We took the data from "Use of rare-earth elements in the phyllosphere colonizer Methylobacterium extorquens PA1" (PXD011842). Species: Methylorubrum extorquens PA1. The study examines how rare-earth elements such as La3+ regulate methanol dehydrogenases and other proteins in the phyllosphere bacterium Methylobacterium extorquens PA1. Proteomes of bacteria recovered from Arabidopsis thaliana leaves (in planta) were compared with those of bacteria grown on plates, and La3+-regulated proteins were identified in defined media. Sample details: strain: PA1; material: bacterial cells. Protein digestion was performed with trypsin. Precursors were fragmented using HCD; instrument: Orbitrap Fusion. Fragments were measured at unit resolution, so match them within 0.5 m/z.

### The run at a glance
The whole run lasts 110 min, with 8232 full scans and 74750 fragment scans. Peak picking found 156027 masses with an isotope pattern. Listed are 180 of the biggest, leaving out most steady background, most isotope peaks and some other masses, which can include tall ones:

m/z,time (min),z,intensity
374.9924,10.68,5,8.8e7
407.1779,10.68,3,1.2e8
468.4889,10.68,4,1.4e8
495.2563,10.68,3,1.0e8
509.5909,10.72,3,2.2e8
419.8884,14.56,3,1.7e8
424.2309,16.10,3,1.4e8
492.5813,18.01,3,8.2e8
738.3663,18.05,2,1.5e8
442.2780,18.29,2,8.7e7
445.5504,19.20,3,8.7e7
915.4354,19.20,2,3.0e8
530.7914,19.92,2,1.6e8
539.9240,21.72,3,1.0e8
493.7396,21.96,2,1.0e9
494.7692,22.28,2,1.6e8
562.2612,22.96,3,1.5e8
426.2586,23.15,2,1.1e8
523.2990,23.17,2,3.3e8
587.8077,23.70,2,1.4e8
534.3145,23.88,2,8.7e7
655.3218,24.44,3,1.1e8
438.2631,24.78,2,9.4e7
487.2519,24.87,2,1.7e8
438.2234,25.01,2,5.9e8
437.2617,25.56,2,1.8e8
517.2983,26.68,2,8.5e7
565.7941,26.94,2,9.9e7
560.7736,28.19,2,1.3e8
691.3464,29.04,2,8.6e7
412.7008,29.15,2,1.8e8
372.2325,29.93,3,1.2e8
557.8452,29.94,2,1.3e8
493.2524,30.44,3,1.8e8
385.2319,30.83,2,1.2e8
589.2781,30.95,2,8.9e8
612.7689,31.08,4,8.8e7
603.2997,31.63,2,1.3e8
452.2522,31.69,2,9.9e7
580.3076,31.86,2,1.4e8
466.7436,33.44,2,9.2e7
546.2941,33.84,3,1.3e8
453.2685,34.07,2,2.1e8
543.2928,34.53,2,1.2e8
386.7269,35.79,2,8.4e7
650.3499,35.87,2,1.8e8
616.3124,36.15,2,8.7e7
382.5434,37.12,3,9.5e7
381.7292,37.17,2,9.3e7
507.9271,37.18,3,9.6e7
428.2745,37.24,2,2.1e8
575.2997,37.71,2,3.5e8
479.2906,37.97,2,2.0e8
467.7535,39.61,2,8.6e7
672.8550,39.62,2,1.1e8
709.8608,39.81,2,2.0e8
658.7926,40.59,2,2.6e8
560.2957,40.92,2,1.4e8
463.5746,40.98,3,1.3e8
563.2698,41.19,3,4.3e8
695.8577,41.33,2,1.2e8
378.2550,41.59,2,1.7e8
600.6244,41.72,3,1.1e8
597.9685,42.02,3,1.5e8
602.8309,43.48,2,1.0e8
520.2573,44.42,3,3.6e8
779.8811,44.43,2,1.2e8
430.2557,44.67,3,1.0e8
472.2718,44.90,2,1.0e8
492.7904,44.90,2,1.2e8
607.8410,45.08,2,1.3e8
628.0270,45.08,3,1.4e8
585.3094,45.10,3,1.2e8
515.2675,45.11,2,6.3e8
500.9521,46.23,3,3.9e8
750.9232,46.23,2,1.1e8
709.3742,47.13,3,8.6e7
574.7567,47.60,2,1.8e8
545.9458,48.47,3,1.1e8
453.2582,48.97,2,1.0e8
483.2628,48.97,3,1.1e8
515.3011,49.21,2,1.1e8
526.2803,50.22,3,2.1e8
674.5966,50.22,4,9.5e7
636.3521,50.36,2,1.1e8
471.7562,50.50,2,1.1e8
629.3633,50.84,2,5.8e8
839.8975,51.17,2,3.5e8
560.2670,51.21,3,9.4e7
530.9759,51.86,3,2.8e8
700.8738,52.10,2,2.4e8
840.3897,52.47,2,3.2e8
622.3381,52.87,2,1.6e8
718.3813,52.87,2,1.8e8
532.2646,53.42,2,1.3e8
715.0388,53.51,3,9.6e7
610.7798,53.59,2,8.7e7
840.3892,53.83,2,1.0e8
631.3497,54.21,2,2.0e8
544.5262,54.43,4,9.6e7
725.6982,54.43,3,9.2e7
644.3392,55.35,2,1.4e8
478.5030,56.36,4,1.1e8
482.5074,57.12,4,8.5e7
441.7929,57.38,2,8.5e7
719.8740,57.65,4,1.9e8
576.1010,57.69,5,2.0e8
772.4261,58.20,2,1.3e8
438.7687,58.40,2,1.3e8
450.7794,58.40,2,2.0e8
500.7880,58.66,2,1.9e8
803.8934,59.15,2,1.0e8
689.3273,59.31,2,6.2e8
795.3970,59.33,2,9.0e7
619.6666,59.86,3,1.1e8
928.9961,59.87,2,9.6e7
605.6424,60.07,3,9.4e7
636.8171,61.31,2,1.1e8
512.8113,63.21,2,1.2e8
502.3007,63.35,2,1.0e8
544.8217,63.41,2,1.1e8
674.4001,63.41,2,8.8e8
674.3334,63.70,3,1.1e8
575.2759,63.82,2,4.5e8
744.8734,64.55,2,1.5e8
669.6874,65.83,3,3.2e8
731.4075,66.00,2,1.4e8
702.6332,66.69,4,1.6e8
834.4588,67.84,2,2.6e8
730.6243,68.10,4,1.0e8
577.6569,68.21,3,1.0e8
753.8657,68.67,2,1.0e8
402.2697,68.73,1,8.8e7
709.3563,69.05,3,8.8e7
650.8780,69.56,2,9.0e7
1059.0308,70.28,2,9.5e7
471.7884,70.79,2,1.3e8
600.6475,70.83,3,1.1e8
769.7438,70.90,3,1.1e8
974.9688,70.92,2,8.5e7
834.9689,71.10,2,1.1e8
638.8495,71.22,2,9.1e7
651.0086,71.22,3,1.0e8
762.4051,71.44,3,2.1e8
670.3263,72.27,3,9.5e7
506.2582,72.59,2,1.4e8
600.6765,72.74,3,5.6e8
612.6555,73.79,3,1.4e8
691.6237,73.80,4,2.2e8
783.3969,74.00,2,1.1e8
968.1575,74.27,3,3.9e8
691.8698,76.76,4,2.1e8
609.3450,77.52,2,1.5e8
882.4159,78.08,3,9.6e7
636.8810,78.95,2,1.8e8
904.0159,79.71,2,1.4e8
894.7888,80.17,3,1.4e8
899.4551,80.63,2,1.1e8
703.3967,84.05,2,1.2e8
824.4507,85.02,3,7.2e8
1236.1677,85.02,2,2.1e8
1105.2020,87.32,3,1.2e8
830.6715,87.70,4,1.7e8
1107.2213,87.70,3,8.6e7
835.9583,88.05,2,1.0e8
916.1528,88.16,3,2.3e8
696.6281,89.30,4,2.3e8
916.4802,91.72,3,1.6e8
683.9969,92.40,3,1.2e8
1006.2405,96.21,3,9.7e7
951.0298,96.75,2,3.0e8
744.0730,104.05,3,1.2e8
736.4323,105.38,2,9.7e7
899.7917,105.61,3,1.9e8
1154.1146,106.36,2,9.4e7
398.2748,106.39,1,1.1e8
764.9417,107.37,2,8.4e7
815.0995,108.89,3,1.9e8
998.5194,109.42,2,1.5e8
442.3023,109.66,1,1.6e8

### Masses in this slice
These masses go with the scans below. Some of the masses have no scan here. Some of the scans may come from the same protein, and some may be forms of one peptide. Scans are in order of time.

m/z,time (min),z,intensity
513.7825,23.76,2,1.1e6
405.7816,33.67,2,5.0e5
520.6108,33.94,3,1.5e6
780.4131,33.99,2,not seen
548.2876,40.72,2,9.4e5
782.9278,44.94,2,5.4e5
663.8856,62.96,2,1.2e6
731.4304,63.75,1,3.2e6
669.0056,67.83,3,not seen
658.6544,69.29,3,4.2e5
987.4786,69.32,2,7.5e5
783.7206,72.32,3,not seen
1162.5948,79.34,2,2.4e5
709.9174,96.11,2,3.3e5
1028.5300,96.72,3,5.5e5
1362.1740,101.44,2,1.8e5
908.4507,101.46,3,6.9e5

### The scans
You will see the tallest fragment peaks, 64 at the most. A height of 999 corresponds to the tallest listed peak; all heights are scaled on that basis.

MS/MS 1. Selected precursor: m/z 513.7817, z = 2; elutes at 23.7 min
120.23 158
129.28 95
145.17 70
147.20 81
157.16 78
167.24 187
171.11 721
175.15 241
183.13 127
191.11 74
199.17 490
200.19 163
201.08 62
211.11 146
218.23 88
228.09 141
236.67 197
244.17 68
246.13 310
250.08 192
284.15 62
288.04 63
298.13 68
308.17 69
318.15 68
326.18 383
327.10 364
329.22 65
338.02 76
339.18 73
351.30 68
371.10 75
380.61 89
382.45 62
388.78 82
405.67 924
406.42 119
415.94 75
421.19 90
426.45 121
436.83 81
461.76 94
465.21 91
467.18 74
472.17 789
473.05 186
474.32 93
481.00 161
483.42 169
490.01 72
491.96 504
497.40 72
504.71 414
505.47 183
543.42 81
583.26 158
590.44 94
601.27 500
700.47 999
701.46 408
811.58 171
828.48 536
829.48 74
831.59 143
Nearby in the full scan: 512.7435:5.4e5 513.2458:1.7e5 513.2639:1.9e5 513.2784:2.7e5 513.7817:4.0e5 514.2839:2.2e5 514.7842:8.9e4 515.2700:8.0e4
ID: VVQVEPEAR (0.99)
Peak labels: 175.15 y1 +R, 246.13 y2 +A, 472.17 y4 +PE, 236.67 y4++, 601.27 y5 +E, 700.47 y6 +V, 828.48 y7 +Q, 199.17 b2 +VV, 157.16 y1-H2O, 583.26 y5-H2O, 171.11 a2, 504.71 p-H2O++, 473.05 y4 13C, 701.46 y6 13C, 829.48 y7 13C

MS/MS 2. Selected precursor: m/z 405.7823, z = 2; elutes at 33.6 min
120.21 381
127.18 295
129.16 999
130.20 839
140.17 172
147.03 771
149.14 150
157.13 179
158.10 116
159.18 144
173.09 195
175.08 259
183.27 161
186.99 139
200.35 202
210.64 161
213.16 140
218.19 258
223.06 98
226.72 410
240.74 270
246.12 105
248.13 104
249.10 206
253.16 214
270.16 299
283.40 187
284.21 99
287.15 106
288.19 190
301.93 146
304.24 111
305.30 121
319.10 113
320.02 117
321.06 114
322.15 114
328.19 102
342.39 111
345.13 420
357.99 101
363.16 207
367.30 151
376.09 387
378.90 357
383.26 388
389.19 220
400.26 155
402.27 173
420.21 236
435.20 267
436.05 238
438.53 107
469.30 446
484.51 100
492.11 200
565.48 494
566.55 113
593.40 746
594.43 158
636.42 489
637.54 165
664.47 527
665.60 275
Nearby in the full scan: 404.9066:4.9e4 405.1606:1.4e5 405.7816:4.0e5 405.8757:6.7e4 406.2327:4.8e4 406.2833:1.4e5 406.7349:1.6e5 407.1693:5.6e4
ID: LRLPLAK (0.98)
Peak labels: 147.03 y1 +K, 218.19 y2 +A, 270.16 b2 +LR, 383.26 b3 +L, 593.40 b5 +PL, 664.47 b6 +A, 129.16 y1-H2O, 253.16 b2-NH3, 594.43 b5 13C, 665.60 b6 13C

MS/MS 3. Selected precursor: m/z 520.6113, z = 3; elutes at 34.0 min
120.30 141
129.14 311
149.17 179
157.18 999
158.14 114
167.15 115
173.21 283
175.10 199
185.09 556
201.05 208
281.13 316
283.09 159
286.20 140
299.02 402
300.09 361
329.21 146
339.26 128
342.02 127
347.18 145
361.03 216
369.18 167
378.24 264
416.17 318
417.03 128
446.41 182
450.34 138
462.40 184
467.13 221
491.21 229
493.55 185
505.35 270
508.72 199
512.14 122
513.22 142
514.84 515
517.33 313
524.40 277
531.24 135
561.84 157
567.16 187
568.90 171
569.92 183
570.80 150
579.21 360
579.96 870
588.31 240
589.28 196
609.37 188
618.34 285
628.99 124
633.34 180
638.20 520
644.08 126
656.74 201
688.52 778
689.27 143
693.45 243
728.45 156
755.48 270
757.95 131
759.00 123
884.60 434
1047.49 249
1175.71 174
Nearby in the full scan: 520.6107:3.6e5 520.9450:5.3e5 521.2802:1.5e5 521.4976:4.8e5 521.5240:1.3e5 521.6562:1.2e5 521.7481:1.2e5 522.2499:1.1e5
ID: ALTVQYEHTAVATR (0.99)
Peak labels: 175.10 y1 +R, 347.18 y3 +AT, 446.41 y4 +V, 517.33 y5 +A, 618.34 y6 +T, 755.48 y7 +H, 378.24 y7++, 884.60 y8 +E, 1047.49 y9 +Y, 524.40 y9++, 1175.71 y10 +Q, 588.31 y10++, 638.20 y11++ +V, 688.52 y12++ +T, 185.09 b2 +AL, 286.20 b3 +T, 693.45 b13++, 329.21 y3-H2O, 628.99 y11-H2O++, 167.15 b2-H2O, 157.18 a2, 513.22 b5 or b9-H2O++, 514.84 p-H2O+++

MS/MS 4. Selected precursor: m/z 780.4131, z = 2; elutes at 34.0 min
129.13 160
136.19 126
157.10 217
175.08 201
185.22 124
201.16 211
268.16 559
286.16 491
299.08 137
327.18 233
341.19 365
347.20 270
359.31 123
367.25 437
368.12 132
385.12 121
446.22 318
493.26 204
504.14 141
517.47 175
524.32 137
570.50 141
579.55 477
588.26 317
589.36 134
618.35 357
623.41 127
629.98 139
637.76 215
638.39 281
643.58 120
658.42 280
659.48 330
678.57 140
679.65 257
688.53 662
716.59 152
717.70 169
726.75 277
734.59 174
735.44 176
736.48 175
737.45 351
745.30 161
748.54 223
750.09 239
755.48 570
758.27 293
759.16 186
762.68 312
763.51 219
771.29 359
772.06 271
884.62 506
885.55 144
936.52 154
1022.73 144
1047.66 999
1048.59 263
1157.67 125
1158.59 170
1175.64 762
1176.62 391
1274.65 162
The same neutral mass as scan 3, in a different charge state and at about the same time. Shared peaks include that scan's y7, y8, y9, y9++, y10, y10++, y11++ and y12++.
ID: ALTVQYEHTAVATR (0.99)
Peak labels: 175.08 y1 +R, 347.20 y3 +AT, 446.22 y4 +V, 517.47 y5 +A, 618.35 y6 +T, 755.48 y7 +H, 884.62 y8 +E, 1047.66 y9 +Y, 524.32 y9++, 1175.64 y10 +Q, 588.26 y10++, 1274.65 y11 +V, 637.76 y11++, 688.53 y12++ +T, 185.22 b2 +AL, 286.16 b3 +T, 1158.59 y10-NH3, 268.16 b3-H2O, 367.25 b4-H2O, 658.42 b6-H2O, 157.10 y1-H2O or a2, 771.29 p-H2O++, 136.19 Imm-Y, 368.12 b4-H2O 13C, 885.55 y8 13C, 1048.59 y9 13C, 1176.62 y10 13C

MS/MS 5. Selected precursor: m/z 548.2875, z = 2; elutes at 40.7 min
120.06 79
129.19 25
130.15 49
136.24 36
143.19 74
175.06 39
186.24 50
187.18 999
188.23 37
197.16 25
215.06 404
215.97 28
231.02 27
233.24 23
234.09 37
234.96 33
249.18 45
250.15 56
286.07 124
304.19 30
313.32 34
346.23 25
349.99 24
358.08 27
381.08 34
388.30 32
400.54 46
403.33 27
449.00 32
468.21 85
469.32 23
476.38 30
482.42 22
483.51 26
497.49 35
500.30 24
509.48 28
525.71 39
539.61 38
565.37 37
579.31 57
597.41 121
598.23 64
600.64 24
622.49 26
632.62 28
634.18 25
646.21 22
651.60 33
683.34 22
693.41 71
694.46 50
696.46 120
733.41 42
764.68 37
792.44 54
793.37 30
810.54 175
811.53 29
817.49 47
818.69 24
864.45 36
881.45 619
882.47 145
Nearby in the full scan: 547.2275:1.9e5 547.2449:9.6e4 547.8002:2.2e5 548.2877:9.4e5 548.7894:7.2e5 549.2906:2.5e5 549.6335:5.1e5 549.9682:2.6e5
ID: TLANVESFSK (0.99)
Peak labels: 234.09 y2 +SK, 468.21 y4 +SF, 597.41 y5 +E, 696.46 y6 +V, 810.54 y7 +N, 881.45 y8 +A, 215.06 b2 +TL, 286.07 b3 +A, 129.19 y1-H2O, 130.15 y1-NH3, 579.31 y5-H2O, 792.44 y7-H2O, 864.45 y8-NH3, 197.16 b2-H2O, 187.18 a2, 120.06 Imm-F, 469.32 y4 13C, 598.23 y5 13C, 811.53 y7 13C, 882.47 y8 13C

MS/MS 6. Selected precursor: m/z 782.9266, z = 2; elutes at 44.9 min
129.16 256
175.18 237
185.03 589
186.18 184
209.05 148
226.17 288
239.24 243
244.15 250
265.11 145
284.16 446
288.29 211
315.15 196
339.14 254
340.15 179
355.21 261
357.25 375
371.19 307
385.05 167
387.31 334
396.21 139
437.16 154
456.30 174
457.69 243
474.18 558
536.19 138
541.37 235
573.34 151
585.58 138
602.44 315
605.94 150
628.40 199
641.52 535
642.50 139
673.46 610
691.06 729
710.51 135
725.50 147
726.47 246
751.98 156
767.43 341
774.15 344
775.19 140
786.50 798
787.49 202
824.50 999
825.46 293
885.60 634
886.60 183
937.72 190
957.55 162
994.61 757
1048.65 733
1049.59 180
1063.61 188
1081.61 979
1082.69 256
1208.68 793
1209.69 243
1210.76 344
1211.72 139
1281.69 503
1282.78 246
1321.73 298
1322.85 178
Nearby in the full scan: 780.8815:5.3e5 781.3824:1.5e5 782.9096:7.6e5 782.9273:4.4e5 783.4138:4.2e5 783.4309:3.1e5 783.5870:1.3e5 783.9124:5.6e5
ID: IAVAESGIGGHADVLR (0.99)
Peak labels: 175.18 y1 +R, 288.29 y2 +L, 387.31 y3 +V, 573.34 y5 +AD, 710.51 y6 +H, 767.43 y7 +G, 824.50 y8 +G, 994.61 y10 +GI, 1081.61 y11 +S, 541.37 y11++, 1210.76 y12 +E, 605.94 y12++, 1281.69 y13 +A, 641.52 y13++, 691.06 y14++ +V, 726.47 y15++ +A, 185.03 b2 +IA, 284.16 b3 +V, 355.21 b4 +A, 628.40 b7 +ESG, 1063.61 b12, 456.30 a5, 774.15 p-H2O++, 825.46 y8 13C, 1082.69 y11 13C, 1211.72 y12 13C, 1282.78 y13 13C

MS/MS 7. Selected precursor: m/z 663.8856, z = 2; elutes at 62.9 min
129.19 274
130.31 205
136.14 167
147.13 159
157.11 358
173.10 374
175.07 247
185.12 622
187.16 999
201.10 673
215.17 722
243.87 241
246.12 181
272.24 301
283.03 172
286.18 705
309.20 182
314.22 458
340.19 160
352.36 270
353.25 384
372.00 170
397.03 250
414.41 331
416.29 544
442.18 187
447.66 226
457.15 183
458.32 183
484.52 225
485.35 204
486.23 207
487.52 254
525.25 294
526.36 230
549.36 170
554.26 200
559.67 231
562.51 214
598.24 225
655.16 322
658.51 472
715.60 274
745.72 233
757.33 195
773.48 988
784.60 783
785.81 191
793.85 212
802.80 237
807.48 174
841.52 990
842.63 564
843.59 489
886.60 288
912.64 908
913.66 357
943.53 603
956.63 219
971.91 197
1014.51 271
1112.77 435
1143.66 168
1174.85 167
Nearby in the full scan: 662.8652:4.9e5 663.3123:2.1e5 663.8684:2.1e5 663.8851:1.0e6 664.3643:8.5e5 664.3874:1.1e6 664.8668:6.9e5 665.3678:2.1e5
ID: TLAEAGPSIAGLVK (0.99)
Peak labels: 147.13 y1 +K, 246.12 y2 +V, 416.29 y4 +GL, 784.60 y8, 841.52 y9 +G, 912.64 y10 +A, 1112.77 y12 +AE, 215.17 b2 +TL, 286.18 b3 +A, 486.23 b5 +EA, 129.19 y1-H2O, 525.25 b6-H2O, 187.16 a2, 655.16 p-H2O++, 842.63 y9 13C, 913.66 y10 13C

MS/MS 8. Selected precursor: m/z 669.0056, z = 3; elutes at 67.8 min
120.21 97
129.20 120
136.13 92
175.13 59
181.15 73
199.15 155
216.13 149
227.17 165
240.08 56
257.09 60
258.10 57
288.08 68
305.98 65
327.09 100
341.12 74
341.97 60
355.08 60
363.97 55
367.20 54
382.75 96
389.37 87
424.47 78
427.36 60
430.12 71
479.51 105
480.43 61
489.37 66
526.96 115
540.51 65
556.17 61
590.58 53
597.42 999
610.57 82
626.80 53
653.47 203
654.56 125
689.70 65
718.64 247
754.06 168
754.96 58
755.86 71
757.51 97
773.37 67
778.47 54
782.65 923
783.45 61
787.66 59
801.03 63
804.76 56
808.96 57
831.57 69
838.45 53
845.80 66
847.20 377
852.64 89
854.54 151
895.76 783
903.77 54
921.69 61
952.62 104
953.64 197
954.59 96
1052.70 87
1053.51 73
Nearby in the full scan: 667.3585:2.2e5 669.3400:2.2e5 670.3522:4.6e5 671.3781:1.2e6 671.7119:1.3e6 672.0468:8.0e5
ID: TNPEGASEFDAIRLDITR (0.99)
Peak labels: 175.13 y1 +R, 389.37 y3 +IT, 610.57 y10++, 718.64 y12++ +SE, 754.06 y13++ +A, 782.65 y14++ +G, 847.20 y15++ +E, 895.76 y16++ +P, 597.42 y16+++, 952.62 y17++ +N, 216.13 b2 +TN, 808.96 b15++, 199.15 b2-NH3, 479.51 y8++ or y12+++, 120.21 Imm-F

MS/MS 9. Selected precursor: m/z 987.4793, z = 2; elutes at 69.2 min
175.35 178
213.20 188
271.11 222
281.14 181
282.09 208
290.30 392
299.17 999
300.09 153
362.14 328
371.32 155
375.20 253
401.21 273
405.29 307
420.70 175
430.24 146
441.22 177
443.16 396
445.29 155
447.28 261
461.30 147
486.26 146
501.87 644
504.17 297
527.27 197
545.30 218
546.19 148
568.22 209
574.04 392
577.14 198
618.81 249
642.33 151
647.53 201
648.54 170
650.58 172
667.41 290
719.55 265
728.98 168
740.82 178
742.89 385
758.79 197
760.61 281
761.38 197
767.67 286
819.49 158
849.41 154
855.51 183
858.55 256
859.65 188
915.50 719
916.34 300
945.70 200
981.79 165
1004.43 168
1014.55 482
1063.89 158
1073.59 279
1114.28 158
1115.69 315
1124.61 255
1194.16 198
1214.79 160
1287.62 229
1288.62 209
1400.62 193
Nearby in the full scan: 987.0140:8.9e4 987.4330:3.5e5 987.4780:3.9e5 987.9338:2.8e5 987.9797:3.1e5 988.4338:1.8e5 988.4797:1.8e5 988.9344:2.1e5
ID: MDDIVADVTVGPATSTPER (0.98)
Peak labels: 175.35 y1 +R, 401.21 y3 +PE, 858.55 y8, 915.50 y9 +G, 1014.55 y10 +V, 1115.69 y11 +T, 1214.79 y12 +V, 1400.62 y14 +AD, 362.14 b3 +MDD, 574.04 b5 +IV, 447.28 a4, 916.34 y9 13C

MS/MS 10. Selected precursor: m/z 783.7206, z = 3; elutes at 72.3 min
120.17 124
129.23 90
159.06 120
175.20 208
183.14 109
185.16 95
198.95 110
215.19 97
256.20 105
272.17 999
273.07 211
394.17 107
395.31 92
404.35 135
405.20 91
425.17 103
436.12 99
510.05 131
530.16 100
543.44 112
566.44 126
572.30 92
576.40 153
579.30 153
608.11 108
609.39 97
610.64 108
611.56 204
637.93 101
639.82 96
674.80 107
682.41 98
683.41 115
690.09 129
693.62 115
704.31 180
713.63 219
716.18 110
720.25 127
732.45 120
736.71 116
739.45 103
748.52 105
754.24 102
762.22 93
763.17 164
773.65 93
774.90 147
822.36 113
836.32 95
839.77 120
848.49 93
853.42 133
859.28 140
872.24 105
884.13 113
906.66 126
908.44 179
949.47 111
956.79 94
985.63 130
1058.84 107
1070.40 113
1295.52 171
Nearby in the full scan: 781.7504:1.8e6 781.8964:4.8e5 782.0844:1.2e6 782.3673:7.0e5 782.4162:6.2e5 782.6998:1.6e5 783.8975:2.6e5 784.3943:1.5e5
ID: TIRDGQLSLFC[+57.0215]PLEAEDAGTR (0.65)
Peak labels: 175.20 y1 +R, 404.35 y4 +AGT, 848.49 y8, 530.16 y10++ +PL, 683.41 y12++ +FC[+57.0215], 839.77 y15++ +LSL, 215.19 b2 +TI, 543.44 b5 +RDG, 272.17 b5++, 566.44 b10++, 853.42 b8-H2O, 120.17 Imm-F

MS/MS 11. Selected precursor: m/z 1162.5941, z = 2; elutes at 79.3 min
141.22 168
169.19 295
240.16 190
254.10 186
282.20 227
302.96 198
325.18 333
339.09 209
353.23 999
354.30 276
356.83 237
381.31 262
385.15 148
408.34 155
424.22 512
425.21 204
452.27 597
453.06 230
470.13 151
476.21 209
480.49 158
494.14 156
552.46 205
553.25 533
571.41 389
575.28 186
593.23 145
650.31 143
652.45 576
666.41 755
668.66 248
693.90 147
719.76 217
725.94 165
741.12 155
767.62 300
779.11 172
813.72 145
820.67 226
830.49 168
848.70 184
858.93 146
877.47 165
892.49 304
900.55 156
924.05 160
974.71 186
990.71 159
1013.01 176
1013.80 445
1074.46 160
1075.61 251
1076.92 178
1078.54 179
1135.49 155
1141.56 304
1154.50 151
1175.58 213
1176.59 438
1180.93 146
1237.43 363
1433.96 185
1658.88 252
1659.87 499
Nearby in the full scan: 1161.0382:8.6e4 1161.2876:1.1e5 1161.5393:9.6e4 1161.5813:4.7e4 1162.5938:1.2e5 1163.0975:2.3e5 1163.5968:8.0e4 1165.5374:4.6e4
ID: APAIVVDPETGVTPGMVDESALR (0.90)
Peak labels: 575.28 y5, 1074.46 y10, 1175.58 y11 +T, 1658.88 y16, 1078.54 y21++, 169.19 b2 +AP, 240.16 b3 +A, 353.23 b4 +I, 452.27 b5 +V, 666.41 b7 +VD, 892.49 b9 +PE, 141.22 a2, 325.18 a4, 424.22 a5, 354.30 b4 13C

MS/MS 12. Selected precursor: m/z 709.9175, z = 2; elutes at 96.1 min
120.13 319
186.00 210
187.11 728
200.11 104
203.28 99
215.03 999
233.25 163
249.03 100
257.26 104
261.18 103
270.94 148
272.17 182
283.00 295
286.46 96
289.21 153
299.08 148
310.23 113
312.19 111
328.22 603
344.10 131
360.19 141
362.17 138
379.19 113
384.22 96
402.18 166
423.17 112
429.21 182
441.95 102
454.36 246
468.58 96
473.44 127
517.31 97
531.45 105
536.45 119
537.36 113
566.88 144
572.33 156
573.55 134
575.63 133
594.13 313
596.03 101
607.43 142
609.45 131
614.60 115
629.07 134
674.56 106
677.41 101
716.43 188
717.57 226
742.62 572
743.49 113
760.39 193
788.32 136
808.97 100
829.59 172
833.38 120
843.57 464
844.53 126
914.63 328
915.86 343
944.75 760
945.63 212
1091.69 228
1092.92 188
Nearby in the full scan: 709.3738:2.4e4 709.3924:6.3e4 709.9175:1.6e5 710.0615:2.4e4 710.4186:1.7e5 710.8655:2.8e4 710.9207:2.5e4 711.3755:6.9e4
ID: DVLFTTGLVALAAK (0.99)
Peak labels: 289.21 y3 +AAK, 402.18 y4 +L, 473.44 y5 +A, 572.33 y6 +V, 742.62 y8 +GL, 843.57 y9 +T, 944.75 y10 +T, 1091.69 y11 +F, 215.03 b2 +DV, 328.22 b3 +L, 677.41 b6 +FTT, 200.11 y2-H2O, 272.17 y3-NH3, 384.22 y4-H2O, 594.13 y12-H2O++, 310.23 b3-H2O, 716.43 b7-H2O, 829.59 b8-H2O, 187.11 a2, 120.13 Imm-F, 743.49 y8 13C, 844.53 y9 13C, 945.63 y10 13C

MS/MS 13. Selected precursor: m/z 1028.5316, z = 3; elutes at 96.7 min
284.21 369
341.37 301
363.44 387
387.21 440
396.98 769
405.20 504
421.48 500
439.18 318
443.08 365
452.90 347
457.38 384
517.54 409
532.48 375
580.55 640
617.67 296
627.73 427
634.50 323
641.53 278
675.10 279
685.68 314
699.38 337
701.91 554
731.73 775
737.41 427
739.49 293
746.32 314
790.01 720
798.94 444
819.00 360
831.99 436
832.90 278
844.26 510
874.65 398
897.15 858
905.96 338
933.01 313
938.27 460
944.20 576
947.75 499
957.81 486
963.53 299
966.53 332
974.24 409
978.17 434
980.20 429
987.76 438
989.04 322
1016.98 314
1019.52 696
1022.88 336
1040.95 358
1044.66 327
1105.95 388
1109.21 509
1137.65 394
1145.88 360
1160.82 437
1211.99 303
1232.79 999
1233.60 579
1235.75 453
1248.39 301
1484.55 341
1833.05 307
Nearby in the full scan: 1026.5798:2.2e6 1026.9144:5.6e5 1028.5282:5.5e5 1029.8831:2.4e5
ID: unknown

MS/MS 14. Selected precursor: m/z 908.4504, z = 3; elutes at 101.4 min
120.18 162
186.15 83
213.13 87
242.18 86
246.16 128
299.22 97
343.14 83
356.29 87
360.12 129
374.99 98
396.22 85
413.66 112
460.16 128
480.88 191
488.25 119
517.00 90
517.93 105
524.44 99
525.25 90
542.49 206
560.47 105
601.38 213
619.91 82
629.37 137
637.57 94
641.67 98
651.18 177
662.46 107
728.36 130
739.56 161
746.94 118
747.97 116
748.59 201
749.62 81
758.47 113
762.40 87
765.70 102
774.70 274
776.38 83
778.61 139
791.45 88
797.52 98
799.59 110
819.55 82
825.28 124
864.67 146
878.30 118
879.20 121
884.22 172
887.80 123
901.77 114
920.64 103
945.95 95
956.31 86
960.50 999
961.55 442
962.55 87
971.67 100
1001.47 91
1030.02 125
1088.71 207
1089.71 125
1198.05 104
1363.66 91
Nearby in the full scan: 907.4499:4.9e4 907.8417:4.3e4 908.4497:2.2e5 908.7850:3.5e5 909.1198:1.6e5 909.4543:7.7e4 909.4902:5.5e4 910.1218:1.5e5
ID: GGATC[+57.0215]LSVLTDTPSFQGAPDFLIEAR (0.99)
Peak labels: 246.16 y2 +AR, 488.25 y4 +IE, 601.38 y5 +L, 748.59 y6 +F, 1088.71 y10, 1363.66 y12 +FQ, 774.70 y14++ +PS, 825.28 y15++ +T, 186.15 b3 +GGA, 637.57 b13++, 728.36 b8-H2O, 480.88 y8++ or b10++, 960.50 y8 or b10, 120.18 Imm-F, 749.62 y6 13C, 1089.71 y10 13C

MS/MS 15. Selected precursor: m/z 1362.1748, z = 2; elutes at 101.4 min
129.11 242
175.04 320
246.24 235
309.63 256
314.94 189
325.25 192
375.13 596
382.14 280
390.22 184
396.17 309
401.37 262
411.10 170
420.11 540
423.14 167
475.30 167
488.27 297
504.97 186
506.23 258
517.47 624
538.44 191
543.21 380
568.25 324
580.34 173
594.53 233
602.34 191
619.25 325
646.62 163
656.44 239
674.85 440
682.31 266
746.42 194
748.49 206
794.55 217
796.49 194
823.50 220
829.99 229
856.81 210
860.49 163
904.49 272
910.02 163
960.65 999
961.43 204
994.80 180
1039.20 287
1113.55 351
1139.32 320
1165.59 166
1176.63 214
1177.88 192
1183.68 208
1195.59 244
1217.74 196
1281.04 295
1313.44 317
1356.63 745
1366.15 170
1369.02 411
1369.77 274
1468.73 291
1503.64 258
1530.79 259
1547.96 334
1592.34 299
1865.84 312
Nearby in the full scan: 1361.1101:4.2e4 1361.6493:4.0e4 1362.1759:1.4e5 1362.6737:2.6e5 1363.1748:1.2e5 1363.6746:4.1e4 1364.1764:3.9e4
The same neutral mass as scan 14, in a different charge state and at about the same time. Recurring here: scan 14's y2, y4 and y6.
ID: GGATC[+57.0215]LSVLTDTPSFQGAPDFLIEAR (0.90)
Peak labels: 175.04 y1 +R, 246.24 y2 +A, 375.13 y3 +E, 488.27 y4 +I, 748.49 y6 +FL, 1547.96 y14, 1039.20 y19++, 1139.32 y21++ +LS, 746.42 b8, 1176.63 b12, 1530.79 y14-NH3, 619.25 a7, 960.65 y8 or b10

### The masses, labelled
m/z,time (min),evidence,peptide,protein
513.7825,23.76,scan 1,VVQVEPEAR,DnaJ-like protein (A0A2N9AX05)
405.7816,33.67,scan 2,LRLPLAK,trpC
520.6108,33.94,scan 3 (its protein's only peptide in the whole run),ALTVQYEHTAVATR,map (rests on one peptide)
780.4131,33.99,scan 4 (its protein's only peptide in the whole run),ALTVQYEHTAVATR,map (rests on one peptide)
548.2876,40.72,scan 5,TLANVESFSK,MCE family protein (A0A1P8QK54)
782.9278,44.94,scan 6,IAVAESGIGGHADVLR,trpC
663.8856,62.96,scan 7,TLAEAGPSIAGLVK,MCE family protein (A0A1P8QK54)
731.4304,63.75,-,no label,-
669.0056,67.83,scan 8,TNPEGASEFDAIRLDITR,a variant or close relative of Tetratricopeptide repeat protein (A0AAX3WIP4)
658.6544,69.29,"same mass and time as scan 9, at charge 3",MDDIVADVTVGPATSTPER,trpC
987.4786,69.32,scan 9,MDDIVADVTVGPATSTPER,trpC
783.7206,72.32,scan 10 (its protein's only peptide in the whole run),TIRDGQLSLFC[+57.0215]PLEAEDAGTR (uncertain),"SMP-30/Gluconolactonase/LRE-like region domain-containing protein (A0A2N9AVT9), if the peptide is right (rests on one peptide)"
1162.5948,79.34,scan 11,APAIVVDPETGVTPGMVDESALR,Tetratricopeptide repeat protein (A0AAX3WIP4)
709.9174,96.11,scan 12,DVLFTTGLVALAAK,DnaJ-like protein (A0A2N9AX05)
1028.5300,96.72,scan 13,no label,-
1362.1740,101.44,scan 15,GGATC[+57.0215]LSVLTDTPSFQGAPDFLIEAR,trpC
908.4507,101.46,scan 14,GGATC[+57.0215]LSVLTDTPSFQGAPDFLIEAR,trpC

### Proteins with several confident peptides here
- Scans 1 and 12: 2 peptides of DnaJ-like protein (TK0001_5254, A0A2N9AX05, Methylorubrum extorquens). These scans cover residues 48-61 and 80-88 of its 241 residues.
- Scans 2, 6, 9, 14 and 15: 4 peptides of Indole-3-glycerol phosphate synthase (trpC, B7KUW0, Methylorubrum extorquens). These scans cover residues 1-19, 39-45, 104-129 and 235-250 of its 285 residues.
- Scans 5 and 7: 2 peptides of MCE family protein (KEC54_04460, A0A1P8QK54, Methylorubrum extorquens). These scans cover residues 176-199 of its 360 residues.
- Scans 8 and 11: 2 peptides of Tetratricopeptide repeat protein (KEC54_07860, A0AAX3WIP4, Methylorubrum extorquens) or of its close relatives.